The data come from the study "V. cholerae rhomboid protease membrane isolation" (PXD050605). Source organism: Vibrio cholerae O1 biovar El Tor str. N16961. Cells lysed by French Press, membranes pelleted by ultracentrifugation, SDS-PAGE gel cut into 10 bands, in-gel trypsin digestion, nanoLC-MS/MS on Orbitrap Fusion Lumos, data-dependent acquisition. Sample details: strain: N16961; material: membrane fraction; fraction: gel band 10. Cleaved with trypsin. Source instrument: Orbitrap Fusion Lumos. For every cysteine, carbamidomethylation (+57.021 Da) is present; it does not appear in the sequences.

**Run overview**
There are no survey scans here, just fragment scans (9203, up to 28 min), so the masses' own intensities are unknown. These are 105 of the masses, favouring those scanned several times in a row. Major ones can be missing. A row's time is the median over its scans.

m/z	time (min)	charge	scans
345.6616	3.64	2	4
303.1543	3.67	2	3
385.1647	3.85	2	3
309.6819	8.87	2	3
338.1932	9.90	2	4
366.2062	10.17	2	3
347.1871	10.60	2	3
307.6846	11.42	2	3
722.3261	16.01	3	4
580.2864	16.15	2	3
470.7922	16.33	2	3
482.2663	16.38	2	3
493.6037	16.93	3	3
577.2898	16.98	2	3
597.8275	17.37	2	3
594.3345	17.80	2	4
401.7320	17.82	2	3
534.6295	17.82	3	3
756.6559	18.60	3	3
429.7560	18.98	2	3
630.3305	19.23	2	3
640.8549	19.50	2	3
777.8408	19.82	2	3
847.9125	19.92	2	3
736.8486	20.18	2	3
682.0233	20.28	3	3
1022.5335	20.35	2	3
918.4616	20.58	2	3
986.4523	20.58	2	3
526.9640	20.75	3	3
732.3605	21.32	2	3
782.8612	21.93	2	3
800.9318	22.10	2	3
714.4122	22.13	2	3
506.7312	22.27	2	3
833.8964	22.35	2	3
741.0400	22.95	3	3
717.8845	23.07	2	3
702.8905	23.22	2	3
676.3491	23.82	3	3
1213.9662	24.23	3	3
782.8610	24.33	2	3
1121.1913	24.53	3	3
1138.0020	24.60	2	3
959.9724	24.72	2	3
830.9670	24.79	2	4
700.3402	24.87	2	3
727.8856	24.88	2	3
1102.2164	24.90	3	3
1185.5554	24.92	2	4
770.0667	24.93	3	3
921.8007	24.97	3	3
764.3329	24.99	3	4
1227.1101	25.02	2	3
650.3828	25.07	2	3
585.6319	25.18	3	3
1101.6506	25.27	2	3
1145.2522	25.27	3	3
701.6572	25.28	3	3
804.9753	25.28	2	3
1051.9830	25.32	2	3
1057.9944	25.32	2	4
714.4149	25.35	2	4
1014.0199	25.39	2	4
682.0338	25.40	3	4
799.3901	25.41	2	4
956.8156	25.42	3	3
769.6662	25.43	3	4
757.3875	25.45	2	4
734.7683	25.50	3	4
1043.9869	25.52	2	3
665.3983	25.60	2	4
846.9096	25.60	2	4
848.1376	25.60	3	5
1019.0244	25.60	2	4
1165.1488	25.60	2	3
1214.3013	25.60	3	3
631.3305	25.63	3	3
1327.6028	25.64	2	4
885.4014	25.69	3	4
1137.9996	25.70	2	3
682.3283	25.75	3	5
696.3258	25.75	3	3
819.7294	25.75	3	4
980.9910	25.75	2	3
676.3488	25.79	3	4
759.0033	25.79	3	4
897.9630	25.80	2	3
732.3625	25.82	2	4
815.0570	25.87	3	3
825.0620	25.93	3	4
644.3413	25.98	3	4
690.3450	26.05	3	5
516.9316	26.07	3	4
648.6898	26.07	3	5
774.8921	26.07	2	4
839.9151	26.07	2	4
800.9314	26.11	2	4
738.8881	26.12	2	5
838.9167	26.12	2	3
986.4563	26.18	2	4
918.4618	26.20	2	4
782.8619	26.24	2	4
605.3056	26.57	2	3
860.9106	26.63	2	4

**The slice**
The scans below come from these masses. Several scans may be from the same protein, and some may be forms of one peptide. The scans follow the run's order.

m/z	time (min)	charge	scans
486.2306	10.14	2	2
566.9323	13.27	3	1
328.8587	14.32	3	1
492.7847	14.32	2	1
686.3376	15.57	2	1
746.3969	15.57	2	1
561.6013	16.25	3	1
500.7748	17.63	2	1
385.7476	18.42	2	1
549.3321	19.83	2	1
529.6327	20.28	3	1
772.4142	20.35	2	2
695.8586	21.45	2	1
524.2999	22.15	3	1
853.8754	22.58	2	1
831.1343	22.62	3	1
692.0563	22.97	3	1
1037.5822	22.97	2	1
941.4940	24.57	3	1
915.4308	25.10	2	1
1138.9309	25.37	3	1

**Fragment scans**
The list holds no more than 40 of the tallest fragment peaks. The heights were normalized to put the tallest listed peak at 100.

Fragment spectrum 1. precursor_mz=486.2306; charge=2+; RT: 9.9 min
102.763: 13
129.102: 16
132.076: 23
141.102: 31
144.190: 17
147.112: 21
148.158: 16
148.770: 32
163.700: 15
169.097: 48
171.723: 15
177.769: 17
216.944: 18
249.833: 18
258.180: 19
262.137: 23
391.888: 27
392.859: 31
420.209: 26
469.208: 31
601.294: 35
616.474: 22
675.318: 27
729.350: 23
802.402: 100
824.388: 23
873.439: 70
What each peak is: 147.112 y1 +K; 262.137 y2 +D; 601.294 y6; 729.350 y7 +Q; 129.102 y1-H2O; 420.209 y8-H2O^2
Shortlist:
- NQQGNPADK	leaning, 80%
- something else	doubtful, 20%
Protein: Methyl-accepting chemotaxis protein (VC_1248, Q9KSK8), if the peptide is right

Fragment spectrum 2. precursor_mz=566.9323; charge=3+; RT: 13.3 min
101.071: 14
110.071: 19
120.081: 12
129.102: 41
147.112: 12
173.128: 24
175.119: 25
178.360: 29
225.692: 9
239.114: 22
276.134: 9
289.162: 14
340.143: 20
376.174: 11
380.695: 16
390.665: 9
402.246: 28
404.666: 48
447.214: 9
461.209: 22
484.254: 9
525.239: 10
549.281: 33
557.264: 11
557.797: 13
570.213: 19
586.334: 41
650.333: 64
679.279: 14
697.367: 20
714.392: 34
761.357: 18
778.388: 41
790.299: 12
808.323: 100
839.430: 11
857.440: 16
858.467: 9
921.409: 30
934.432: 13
What each peak is: 175.119 y1 +R; 289.162 y2 +N; 402.246 y3 +I; 549.281 y4 +M(+15.99); 650.333 y5 +T; 778.388 y6 +Q; 239.114 b2 +TH; 376.174 b3 +H; 679.279 b6 +STD; 340.143 b6^2; 808.323 b7 +E; 404.666 b7^2; 921.409 b8 +I; 461.209 b8^2; 525.239 b9^2 +Q; 586.334 y5-CH4SO; 714.392 y6-CH4SO; 761.357 y6-NH3; 380.695 y6-H2O^2; 101.071 Q immonium; 110.071 H immonium
Shortlist:
- THHSTDEIQTM(+15.99)INR	confident, 99%
Protein: Methyl-accepting chemotaxis protein (VC_1248, Q9KSK8)

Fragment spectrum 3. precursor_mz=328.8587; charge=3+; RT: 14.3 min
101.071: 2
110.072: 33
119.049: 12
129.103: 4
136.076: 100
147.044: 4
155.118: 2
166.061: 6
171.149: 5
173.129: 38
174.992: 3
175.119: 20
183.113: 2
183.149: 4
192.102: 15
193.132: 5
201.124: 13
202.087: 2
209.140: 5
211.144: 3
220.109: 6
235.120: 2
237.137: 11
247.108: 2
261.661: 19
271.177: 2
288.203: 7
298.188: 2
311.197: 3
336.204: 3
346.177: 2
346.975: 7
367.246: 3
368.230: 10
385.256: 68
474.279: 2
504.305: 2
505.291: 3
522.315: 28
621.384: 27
What each peak is: 175.119 y1 +R; 288.203 y2 +I; 385.256 y3 +P; 193.132 y3^2; 522.315 y4 +H; 261.661 y4^2; 621.384 y5 +V; 311.197 y5^2; 271.177 y2-NH3; 367.246 y3-H2O; 368.230 y3-NH3; 504.305 y4-H2O; 505.291 y4-NH3; 247.108 b2-H2O; 346.177 b3-H2O; 173.129 int TV-CO; 183.113 int TV-H2O; 183.149 int PI-CO; 201.124 int TV; 209.140 int VH-CO; 211.144 int PI; 235.120 int HP; 237.137 int VH; 336.204 int VVH; 110.072 H immonium; 136.076 Y immonium
Shortlist:
- YTVVHPIR	confident, 99%
Protein: Methyl-accepting chemotaxis protein (VC_1248, Q9KSK8)

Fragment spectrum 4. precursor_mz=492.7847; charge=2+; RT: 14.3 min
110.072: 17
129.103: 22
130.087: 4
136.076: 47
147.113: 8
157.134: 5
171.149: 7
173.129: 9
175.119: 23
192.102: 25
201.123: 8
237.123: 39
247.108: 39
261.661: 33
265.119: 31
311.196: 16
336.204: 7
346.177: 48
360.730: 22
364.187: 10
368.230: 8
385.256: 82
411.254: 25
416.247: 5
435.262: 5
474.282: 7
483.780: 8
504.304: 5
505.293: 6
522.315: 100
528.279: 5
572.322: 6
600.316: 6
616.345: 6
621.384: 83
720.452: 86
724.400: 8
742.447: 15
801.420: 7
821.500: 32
The same neutral mass as scan 3, at another charge and at about the same time. The peaks in common include scan 3's y1, y3, y4, y4^2, y5 and y5^2.
What each peak is: 175.119 y1 +R; 385.256 y3 +PI; 522.315 y4 +H; 261.661 y4^2; 621.384 y5 +V; 311.196 y5^2; 720.452 y6 +V; 360.730 y6^2; 821.500 y7 +T; 411.254 y7^2; 265.119 b2 +YT; 364.187 b3 +V; 600.316 b5 +VH; 368.230 y3-NH3; 504.304 y4-H2O; 505.293 y4-NH3; 247.108 b2-H2O; 346.177 b3-H2O; 237.123 a2; 572.322 a5; 483.780 precursor-H2O^2; 173.129 int TV-CO; 201.123 int TV; 336.204 int VVH; 110.072 H immonium; 136.076 Y immonium
Shortlist:
- YTVVHPIR	confident, 99%
Protein: Methyl-accepting chemotaxis protein (VC_1248, Q9KSK8)

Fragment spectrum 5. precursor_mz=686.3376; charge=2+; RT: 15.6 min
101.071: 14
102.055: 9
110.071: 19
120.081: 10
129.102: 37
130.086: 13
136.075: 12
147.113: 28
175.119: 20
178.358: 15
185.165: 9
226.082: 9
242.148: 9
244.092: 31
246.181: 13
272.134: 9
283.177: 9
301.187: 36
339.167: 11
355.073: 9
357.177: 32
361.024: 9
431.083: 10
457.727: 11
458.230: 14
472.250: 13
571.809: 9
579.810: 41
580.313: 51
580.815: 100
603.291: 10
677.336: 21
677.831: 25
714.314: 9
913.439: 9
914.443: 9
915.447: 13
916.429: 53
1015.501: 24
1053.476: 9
What each peak is: 147.113 y1 +K; 301.187 y3 +PG; 472.250 y5 +GN; 603.291 y6 +M; 916.429 y9 +GQQ; 1015.501 y10 +V; 244.092 b2 +QD; 357.177 b3 +L; 129.102 y1-H2O; 130.086 y1-NH3; 283.177 y3-H2O; 226.082 b2-H2O; 339.167 b3-H2O; 1053.476 b10-H2O; 101.071 a1; 677.336 precursor-H2O^2; 677.831 precursor-H2O^2 M+1
Shortlist:
- QDLVGQQMGNPGK	confident, 99%
Protein: Methyl-accepting chemotaxis protein (VC_1248, Q9KSK8)

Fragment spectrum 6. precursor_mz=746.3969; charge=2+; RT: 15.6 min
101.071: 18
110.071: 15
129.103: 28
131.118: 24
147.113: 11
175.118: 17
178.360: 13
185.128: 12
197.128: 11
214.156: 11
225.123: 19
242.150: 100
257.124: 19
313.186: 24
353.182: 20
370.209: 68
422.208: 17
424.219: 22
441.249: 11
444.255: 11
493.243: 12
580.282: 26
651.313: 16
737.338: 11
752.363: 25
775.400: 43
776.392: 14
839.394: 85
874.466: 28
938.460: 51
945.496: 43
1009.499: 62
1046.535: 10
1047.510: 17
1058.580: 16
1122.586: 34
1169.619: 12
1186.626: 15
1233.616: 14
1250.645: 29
What each peak is: 147.113 y1 +K; 422.208 y3 +M(+15.99)Q; 493.243 y4 +A; 580.282 y5 +S; 651.313 y6 +A; 752.363 y7 +T; 839.394 y8 +S; 938.460 y9 +V; 1009.499 y10 +A; 1122.586 y11 +L; 1250.645 y12 +Q; 242.150 b2 +LQ; 370.209 b3 +Q; 129.103 y1-H2O; 775.400 y8-CH4SO; 874.466 y9-CH4SO; 945.496 y10-CH4SO; 1058.580 y11-CH4SO; 1233.616 y12-NH3; 225.123 b2-NH3; 353.182 b3-NH3; 214.156 a2; 185.128 int LA; 257.124 int QQ; 313.186 int QLA; 441.249 int QQLA; 101.071 Q immonium
Shortlist:
- LQQLAVSTASAM(+15.99)QK	confident, 99%
Protein: Methyl-accepting chemotaxis protein (VC_1248, Q9KSK8)

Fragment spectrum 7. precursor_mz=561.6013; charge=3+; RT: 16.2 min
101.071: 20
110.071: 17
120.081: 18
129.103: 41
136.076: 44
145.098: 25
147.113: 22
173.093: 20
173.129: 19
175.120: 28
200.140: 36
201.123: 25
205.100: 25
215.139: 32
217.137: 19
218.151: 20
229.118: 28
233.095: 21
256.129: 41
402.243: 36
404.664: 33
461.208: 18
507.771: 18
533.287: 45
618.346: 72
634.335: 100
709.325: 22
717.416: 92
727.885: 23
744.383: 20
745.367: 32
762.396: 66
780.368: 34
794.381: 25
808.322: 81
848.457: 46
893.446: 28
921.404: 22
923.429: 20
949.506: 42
Relative to scan 2, this peptide measures about 15.99 Da lighter. The peaks in common include that scan's b7, b7^2, b8, b8^2, y1 and y3. Shifted by that mass: scan 2's y4 to 533.287, y5 to 634.335, y6 to 762.396.
What each peak is: 175.120 y1 +R; 402.243 y3 +IN; 533.287 y4 +M; 634.335 y5 +T; 762.396 y6 +Q; 808.322 b7; 404.664 b7^2; 921.404 b8 +I; 461.208 b8^2; 744.383 y6-H2O; 745.367 y6-NH3; 101.071 Q immonium; 110.071 H immonium
Shortlist:
- THHSTDEIQTMINR	fairly confident, 90%
Protein: Methyl-accepting chemotaxis protein (VC_1248, Q9KSK8)

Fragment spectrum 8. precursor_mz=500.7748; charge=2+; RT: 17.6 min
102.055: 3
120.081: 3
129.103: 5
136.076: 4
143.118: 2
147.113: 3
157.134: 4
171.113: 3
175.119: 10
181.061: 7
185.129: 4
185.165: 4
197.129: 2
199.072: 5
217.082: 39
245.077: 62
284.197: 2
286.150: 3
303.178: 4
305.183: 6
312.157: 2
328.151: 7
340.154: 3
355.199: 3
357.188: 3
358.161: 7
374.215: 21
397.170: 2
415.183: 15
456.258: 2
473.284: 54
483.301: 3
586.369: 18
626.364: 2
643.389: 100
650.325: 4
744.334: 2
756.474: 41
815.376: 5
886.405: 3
What each peak is: 175.119 y1 +R; 303.178 y2 +Q; 374.215 y3 +A; 473.284 y4 +V; 586.369 y5 +I; 643.389 y6 +G; 756.474 y7 +L; 245.077 b2 +DE; 358.161 b3 +L; 415.183 b4 +G; 286.150 y2-NH3; 357.188 y3-NH3; 456.258 y4-NH3; 626.364 y6-NH3; 340.154 b3-H2O; 397.170 b4-H2O; 217.082 a2; 143.118 int LG-CO; 171.113 int LG; 284.197 int LGI; 102.055 E immonium
Shortlist:
- DELGIVAQR	confident, 99%
Protein: Methyl-accepting chemotaxis protein (VC_1248, Q9KSK8)

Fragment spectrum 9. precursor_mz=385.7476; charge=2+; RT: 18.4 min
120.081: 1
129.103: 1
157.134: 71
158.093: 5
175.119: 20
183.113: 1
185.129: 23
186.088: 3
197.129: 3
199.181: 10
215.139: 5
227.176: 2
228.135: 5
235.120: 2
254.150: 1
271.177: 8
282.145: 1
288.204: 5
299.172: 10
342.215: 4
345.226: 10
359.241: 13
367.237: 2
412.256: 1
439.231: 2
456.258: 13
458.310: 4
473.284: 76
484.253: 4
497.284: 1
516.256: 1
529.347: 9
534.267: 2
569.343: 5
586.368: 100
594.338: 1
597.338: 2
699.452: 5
What each peak is: 175.119 y1 +R; 288.204 y2 +L; 359.241 y3 +A; 473.284 y4 +N; 586.368 y5 +I; 699.452 y6 +L; 185.129 b2 +AL; 412.256 b4 +IN; 158.093 y1-NH3; 271.177 y2-NH3; 342.215 y3-NH3; 456.258 y4-NH3; 569.343 y5-NH3; 157.134 a2; 186.088 int NA; 199.181 int LI-CO; 227.176 int LI; 228.135 int IN; 299.172 int INA
Shortlist:
- ALINALR	confident, 99%
Protein: Methyl-accepting chemotaxis protein (VC_1248, Q9KSK8)

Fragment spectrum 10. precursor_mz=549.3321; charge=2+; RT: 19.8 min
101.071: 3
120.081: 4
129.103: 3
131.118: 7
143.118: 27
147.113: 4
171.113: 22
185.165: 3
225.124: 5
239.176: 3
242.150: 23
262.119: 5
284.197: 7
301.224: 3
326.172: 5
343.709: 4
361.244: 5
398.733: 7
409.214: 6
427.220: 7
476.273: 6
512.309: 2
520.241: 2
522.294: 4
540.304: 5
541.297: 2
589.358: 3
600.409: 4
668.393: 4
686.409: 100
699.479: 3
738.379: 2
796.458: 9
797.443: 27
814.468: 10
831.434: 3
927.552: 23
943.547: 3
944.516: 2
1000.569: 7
What each peak is: 147.113 y1 +K; 361.244 y3 +TI; 476.273 y4 +D; 589.358 y5 +L; 686.409 y6 +P; 343.709 y6^2; 814.468 y7 +Q; 927.552 y8 +I; 171.113 b2 +AV; 284.197 b3 +I; 129.103 y1-H2O; 668.393 y6-H2O; 796.458 y7-H2O; 797.443 y7-NH3; 398.733 y7-H2O^2; 143.118 a2; 242.150 int IQ; 326.172 int PLD; 427.220 int PLDT; 540.304 int PLDTI; 101.071 Q immonium
Shortlist:
- AVIQPLDTIK	confident, 99%
Protein: Methyl-accepting chemotaxis protein (VC_1248, Q9KSK8)
Probable co-eluting peptide: VGDEVAIVGIK/2 at m/z 550.32, with 600.409 y6; 699.479 y7; 943.547 y9; 1000.569 y10

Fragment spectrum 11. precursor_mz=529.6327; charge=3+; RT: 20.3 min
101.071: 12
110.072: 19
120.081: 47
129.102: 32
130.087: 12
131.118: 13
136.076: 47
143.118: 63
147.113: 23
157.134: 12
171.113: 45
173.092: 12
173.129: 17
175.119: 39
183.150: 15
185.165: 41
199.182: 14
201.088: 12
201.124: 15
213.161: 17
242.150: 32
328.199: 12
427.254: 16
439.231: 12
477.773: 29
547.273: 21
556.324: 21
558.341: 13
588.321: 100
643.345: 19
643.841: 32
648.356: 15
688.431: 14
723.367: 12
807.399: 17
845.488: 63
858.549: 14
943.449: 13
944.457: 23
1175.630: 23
Relative to scan 10, the neutral mass is about 489.23 Da heavier. Shared peaks include scan 10's b2 and y1. Shifted by that mass, divided by the ion's charge: scan 10's y6 to 1175.630 (y10 here), y6^2 to 588.321 (y10^2 here).
What each peak is: 147.113 y1 +K; 1175.630 y10; 588.321 y10^2; 171.113 b2 +AV; 129.102 y1-H2O; 130.087 y1-NH3; 556.324 y10-CH4SO^2; 643.345 y11-H2O^2; 643.841 y11-NH3^2; 143.118 a2; 101.071 Q immonium
Shortlist:
- AVIQPLDTIKDVM(+15.99)K	tentative, 60%
- something else	tentative, 40%
Protein: Methyl-accepting chemotaxis protein (VC_1248, Q9KSK8), if the peptide is right

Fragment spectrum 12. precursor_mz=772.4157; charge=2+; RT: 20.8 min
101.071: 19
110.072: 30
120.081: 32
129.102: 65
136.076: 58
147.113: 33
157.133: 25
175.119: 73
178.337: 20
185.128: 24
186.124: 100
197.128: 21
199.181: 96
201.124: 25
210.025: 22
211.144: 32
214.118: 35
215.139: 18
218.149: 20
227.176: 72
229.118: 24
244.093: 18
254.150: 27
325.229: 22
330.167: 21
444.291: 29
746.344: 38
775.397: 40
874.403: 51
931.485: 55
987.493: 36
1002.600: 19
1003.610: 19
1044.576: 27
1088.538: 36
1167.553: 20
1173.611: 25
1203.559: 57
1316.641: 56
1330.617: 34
What each peak is: 147.113 y1 +K; 775.397 y7; 931.485 y9 +GV; 1044.576 y10 +L; 1173.611 y11 +E; 185.128 b2 +AL; 129.102 y1-H2O; 254.150 b3-H2O; 157.133 a2; 101.071 Q immonium
Shortlist:
- ALSVELGVATDQVNK	fairly confident, 90%
Protein: Methyl-accepting chemotaxis protein (VC_1248, Q9KSK8)
Probable co-eluting peptide: LIIDTLQQQEADR/2 at m/z 771.91, with 175.119 y1; 227.176 b2; 746.344 y6; 874.403 y7; 987.493 y8; 1088.538 y9; 1203.559 y10; 1316.641 y11

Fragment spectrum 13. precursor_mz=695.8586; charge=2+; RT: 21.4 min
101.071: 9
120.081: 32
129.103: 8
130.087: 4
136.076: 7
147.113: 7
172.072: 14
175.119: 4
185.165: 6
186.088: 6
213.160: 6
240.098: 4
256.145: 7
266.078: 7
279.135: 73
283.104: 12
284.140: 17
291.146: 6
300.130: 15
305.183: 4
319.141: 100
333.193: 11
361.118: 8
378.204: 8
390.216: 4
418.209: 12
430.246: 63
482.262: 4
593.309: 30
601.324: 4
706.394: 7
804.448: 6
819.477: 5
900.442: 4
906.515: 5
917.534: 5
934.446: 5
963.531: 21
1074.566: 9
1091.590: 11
What each peak is: 147.113 y1 +K; 333.193 y2 +W; 430.246 y3 +P; 593.309 y4 +Y; 706.394 y5 +I; 819.477 y6 +L; 906.515 y7 +S; 963.531 y8 +G; 1091.590 y9 +Q; 172.072 b2 +NG; 300.130 b3 +Q; 129.103 y1-H2O; 130.087 y1-NH3; 1074.566 y9-NH3; 601.324 y10-H2O^2; 283.104 b3-NH3; 186.088 int GQ; 256.145 int PW-CO; 284.140 int PW; 101.071 Q immonium; 136.076 Y immonium
Shortlist:
- NGQQGSLIYPWK	confident, 99%
Protein: Methyl-accepting chemotaxis protein (VC_1248, Q9KSK8)

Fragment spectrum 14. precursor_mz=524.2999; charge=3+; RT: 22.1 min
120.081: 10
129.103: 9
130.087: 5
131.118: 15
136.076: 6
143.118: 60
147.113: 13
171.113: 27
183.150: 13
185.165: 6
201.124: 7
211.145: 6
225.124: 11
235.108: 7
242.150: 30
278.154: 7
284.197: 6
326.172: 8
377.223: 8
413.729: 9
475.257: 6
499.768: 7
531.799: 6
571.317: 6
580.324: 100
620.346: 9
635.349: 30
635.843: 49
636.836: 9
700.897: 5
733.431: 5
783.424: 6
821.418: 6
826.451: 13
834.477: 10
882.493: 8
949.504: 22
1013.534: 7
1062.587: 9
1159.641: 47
Compared with scan 10, this peptide measures about 473.23 Da heavier. Recurring here: that scan's b2, b3 and y1. Moved by the same mass, divided by the ion's charge: scan 10's y3 to 834.477 (y7 here), y4 to 949.504 (y8 here), y5 to 1062.587 (y9 here), y6 to 1159.641 (y10 here), y6^2 to 580.324 (y10^2 here).
What each peak is: 147.113 y1 +K; 278.154 y2 +M; 377.223 y3 +V; 620.346 y5 +KD; 733.431 y6 +I; 834.477 y7 +T; 949.504 y8 +D; 475.257 y8^2; 1062.587 y9 +L; 531.799 y9^2; 1159.641 y10 +P; 580.324 y10^2; 700.897 y12^2 +IQ; 171.113 b2 +AV; 284.197 b3 +I; 129.103 y1-H2O; 130.087 y1-NH3; 571.317 y10-H2O^2; 635.349 y11-H2O^2; 635.843 y11-NH3^2; 143.118 a2; 183.150 int PL-CO; 211.145 int PL; 242.150 int IQ; 326.172 int PLD
Shortlist:
- AVIQPLDTIKDVMK	confident, 99%
Protein: Methyl-accepting chemotaxis protein (VC_1248, Q9KSK8)

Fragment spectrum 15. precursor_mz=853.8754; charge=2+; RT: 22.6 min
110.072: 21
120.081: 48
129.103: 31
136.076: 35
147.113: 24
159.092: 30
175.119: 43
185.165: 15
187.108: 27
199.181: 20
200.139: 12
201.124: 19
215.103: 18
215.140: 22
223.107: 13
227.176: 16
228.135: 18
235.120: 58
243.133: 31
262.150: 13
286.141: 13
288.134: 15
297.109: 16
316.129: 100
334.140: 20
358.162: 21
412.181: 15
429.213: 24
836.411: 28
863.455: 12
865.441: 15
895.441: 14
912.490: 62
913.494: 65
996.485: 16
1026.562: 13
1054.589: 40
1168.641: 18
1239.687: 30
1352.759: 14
What each peak is: 175.119 y1 +R; 262.150 y2 +S; 865.441 y7; 996.485 y8 +M; 120.081 F immonium; 136.076 Y immonium
Shortlist:
- FDGNNYMFVIDESR	fairly confident, 90%
Protein: Methyl-accepting chemotaxis protein (VC_1248, Q9KSK8)

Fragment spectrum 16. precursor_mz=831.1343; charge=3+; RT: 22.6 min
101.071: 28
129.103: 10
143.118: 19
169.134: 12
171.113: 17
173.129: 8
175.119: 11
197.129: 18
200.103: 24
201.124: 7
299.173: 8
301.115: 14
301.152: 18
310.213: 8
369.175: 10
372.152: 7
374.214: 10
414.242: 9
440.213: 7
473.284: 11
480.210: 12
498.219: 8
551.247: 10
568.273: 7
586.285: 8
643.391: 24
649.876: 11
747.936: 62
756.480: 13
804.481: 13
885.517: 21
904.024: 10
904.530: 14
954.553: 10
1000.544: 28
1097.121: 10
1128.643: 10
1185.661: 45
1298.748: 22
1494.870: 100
Against scan 8, the neutral mass is about 1490.85 Da heavier. Recurring here: that scan's y1, y3, y4, y6 and y7.
What each peak is: 175.119 y1 +R; 374.214 y3 +AQ; 473.284 y4 +V; 643.391 y6 +GI; 756.480 y7 +L; 885.517 y8 +E; 1000.544 y9 +D; 1128.643 y10 +K; 1185.661 y11 +G; 1298.748 y12 +L; 649.876 y12^2; 1494.870 y14 +PV; 747.936 y14^2; 804.481 y15^2 +I; 904.024 y17^2 +AQ; 954.553 y18^2 +T; 1097.121 y21^2 +GDL; 171.113 b2 +VA; 299.173 b3 +Q; 143.118 a2; 169.134 int PV-CO; 197.129 int PV; 200.103 int AQ; 301.115 int QGD; 301.152 int TAQ; 310.213 int IPV; 372.152 int AQGD; 101.071 Q immonium; 904.530 y17^2 M+1
Shortlist:
- VAQGDLTAQIPVLGKDELGIVAQR	confident, 99%
Protein: Methyl-accepting chemotaxis protein (VC_1248, Q9KSK8)

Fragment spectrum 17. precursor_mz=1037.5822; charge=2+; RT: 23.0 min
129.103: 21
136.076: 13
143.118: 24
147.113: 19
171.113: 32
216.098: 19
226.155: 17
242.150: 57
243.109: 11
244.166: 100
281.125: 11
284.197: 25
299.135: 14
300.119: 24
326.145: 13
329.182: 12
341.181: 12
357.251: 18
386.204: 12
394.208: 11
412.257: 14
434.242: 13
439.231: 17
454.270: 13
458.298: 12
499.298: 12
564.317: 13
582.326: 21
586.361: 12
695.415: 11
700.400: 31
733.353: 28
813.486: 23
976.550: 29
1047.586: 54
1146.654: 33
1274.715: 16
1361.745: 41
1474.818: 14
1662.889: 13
What each peak is: 147.113 y1 +K; 244.166 y2 +P; 357.251 y3 +L; 458.298 y4 +T; 586.361 y5 +Q; 700.400 y6 +N; 813.486 y7 +L; 976.550 y8 +Y; 1047.586 y9 +A; 1146.654 y10 +V; 1274.715 y11 +Q; 1361.745 y12 +S; 1474.818 y13 +L; 171.113 b2 +AV; 284.197 b3 +I; 412.257 b4 +Q; 129.103 y1-H2O; 226.155 y2-H2O; 582.326 b6-H2O; 695.415 b7-H2O; 143.118 a2; 216.098 int QS; 242.150 int IQ; 243.109 int NQ; 329.182 int IQS; 386.204 int SQVA; 136.076 Y immonium
Shortlist:
- AVIQSTLSQVAYLNQTLPK	confident, 99%
Protein: Methyl-accepting chemotaxis protein (VC_1248, Q9KSK8)

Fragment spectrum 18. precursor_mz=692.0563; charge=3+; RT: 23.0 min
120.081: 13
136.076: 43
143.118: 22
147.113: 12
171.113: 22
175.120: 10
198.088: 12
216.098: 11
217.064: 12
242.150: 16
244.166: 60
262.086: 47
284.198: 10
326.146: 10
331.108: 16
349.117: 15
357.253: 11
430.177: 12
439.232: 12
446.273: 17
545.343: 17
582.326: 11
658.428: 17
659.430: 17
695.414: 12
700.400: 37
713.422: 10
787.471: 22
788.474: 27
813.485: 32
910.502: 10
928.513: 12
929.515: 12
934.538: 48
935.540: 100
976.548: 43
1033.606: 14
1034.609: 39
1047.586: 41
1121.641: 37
The same neutral mass as scan 17, in a different charge state and at about the same time. Recurring here: scan 17's b3, y1, y2, y3, y6, y7, y8 and y9.
What each peak is: 147.113 y1 +K; 244.166 y2 +P; 357.253 y3 +L; 700.400 y6 +NQT; 813.485 y7 +L; 976.548 y8 +Y; 1047.586 y9 +A; 171.113 b2 +AV; 284.198 b3 +I; 713.422 b7; 928.513 b9 +SQ; 582.326 b6-H2O; 695.414 b7-H2O; 910.502 b9-H2O; 143.118 a2; 198.088 int QS-H2O; 216.098 int QS; 242.150 int IQ; 136.076 Y immonium; 929.515 b9 M+1
Shortlist:
- AVIQSTLSQVAYLNQTLPK	confident, 99%
Protein: Methyl-accepting chemotaxis protein (VC_1248, Q9KSK8)
Probable co-eluting peptide: M(+15.99)NSVFEIVSLAR/2 at m/z 691.36, with 175.120 y1; 262.086 b2; 349.117 b3; 446.273 y4; 545.343 y5; 658.428 y6; 787.471 y7; 934.538 y8; 1033.606 y9

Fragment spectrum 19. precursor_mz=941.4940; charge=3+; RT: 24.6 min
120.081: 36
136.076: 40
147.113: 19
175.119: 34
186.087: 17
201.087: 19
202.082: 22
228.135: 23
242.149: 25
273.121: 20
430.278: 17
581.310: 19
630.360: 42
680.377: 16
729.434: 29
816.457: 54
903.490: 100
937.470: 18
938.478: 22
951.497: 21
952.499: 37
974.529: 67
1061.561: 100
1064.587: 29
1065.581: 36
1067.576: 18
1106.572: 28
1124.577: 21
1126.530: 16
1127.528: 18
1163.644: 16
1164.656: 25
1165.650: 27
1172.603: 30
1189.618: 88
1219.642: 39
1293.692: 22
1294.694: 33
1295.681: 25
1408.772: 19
What each peak is: 175.119 y1 +R; 430.278 y4 +AAI; 630.360 y6 +AE; 816.457 y8 +SV; 903.490 y9 +S; 974.529 y10 +A; 1061.561 y11 +S; 1189.618 y12 +Q; 228.135 b2 +IN; 1219.642 b12; 1172.603 y12-NH3; 951.497 b19-H2O^2; 201.087 int AE; 202.082 int NS; 242.149 int AAV
Shortlist:
- INNSIAAVHDALVESVQSASSVAEAAIR	fairly confident, 90%
Protein: Methyl-accepting chemotaxis protein (VC_1248, Q9KSK8)

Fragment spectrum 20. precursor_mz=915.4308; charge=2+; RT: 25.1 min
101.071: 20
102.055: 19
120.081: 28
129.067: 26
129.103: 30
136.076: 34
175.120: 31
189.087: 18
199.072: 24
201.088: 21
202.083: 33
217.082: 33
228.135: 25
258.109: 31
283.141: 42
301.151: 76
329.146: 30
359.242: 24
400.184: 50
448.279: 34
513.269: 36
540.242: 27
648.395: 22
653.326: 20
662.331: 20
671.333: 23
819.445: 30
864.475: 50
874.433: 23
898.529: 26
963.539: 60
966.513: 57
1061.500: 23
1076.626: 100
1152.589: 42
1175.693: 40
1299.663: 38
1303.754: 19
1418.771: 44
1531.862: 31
What each peak is: 175.120 y1 +R; 359.242 y3 +LA; 819.445 y7; 966.513 y8 +F; 1152.589 y9 +W; 1299.663 y10 +F; 217.082 b2 +DT; 199.072 b2-H2O; 189.087 a2; 101.071 Q immonium; 102.055 E immonium; 120.081 F immonium
Shortlist:
- DTEGQFWFTMIDLAR	confident, 99%
Protein: Methyl-accepting chemotaxis protein (VC_1248, Q9KSK8)

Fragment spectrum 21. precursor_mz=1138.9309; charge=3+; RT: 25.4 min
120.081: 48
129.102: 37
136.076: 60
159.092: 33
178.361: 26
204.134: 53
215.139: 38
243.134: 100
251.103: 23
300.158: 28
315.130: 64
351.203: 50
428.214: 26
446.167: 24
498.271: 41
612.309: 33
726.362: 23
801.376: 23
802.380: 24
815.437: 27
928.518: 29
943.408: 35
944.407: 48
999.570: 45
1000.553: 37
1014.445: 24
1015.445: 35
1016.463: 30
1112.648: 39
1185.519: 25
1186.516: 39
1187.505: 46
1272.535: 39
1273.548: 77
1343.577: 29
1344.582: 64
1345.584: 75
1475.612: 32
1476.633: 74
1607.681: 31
What each peak is: 351.203 y7^2; 815.437 y8 +N; 928.518 y9 +L; 999.570 y10 +A; 1112.648 y11 +L
Shortlist:
- EGVMQISEVTSVISGISEQTNLLALNAAIEAAR	tentative, 60%
- something else	tentative, 40%
Protein: Methyl-accepting chemotaxis protein (VC_1248, Q9KSK8), if the peptide is right
Probable co-eluting peptide: LEIGEQMMASGNAGCNNFFGK/2 at m/z 1138.00, with 204.134 y2; 243.134 b2; 498.271 y4; 726.362 y6; 943.408 y8; 1014.445 y9; 1185.519 y11

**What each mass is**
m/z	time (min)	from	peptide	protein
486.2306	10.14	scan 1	NQQGNPADK (uncertain)	Methyl-accepting chemotaxis protein (Q9KSK8), if the peptide is right
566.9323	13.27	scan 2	THHSTDEIQTM(+15.99)INR	Methyl-accepting chemotaxis protein (Q9KSK8)
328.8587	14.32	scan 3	YTVVHPIR	Methyl-accepting chemotaxis protein (Q9KSK8)
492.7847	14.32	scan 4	YTVVHPIR	Methyl-accepting chemotaxis protein (Q9KSK8)
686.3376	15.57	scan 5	QDLVGQQMGNPGK	Methyl-accepting chemotaxis protein (Q9KSK8)
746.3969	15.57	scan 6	LQQLAVSTASAM(+15.99)QK	Methyl-accepting chemotaxis protein (Q9KSK8)
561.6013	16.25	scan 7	THHSTDEIQTMINR	Methyl-accepting chemotaxis protein (Q9KSK8)
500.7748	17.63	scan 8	DELGIVAQR	Methyl-accepting chemotaxis protein (Q9KSK8)
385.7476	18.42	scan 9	ALINALR	Methyl-accepting chemotaxis protein (Q9KSK8)
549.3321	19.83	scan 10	AVIQPLDTIK	Methyl-accepting chemotaxis protein (Q9KSK8)
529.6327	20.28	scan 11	AVIQPLDTIKDVM(+15.99)K (uncertain)	Methyl-accepting chemotaxis protein (Q9KSK8), if the peptide is right
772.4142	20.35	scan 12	ALSVELGVATDQVNK	Methyl-accepting chemotaxis protein (Q9KSK8)
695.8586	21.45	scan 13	NGQQGSLIYPWK	Methyl-accepting chemotaxis protein (Q9KSK8)
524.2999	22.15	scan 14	AVIQPLDTIKDVMK	Methyl-accepting chemotaxis protein (Q9KSK8)
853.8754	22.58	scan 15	FDGNNYMFVIDESR	Methyl-accepting chemotaxis protein (Q9KSK8)
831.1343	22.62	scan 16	VAQGDLTAQIPVLGKDELGIVAQR	Methyl-accepting chemotaxis protein (Q9KSK8)
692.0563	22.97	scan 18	AVIQSTLSQVAYLNQTLPK	Methyl-accepting chemotaxis protein (Q9KSK8)
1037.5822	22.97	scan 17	AVIQSTLSQVAYLNQTLPK	Methyl-accepting chemotaxis protein (Q9KSK8)
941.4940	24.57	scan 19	INNSIAAVHDALVESVQSASSVAEAAIR	Methyl-accepting chemotaxis protein (Q9KSK8)
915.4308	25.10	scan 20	DTEGQFWFTMIDLAR	Methyl-accepting chemotaxis protein (Q9KSK8)
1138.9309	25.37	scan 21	EGVMQISEVTSVISGISEQTNLLALNAAIEAAR (uncertain)	Methyl-accepting chemotaxis protein (Q9KSK8), if the peptide is right

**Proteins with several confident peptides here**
- Scans 2, 3, 4, 5, 6, 7, 8, 9, 10, 12, 13, 14, 15, 16, 17, 18, 19 and 20: 15 peptides of Methyl-accepting chemotaxis protein (VC_1248, Q9KSK8). These scans cover residues 49-67, 76-144, 208-221, 223-274, 344-358 and 415-442 of its 536 residues. Scans 1, 11 and 21 may belong here too.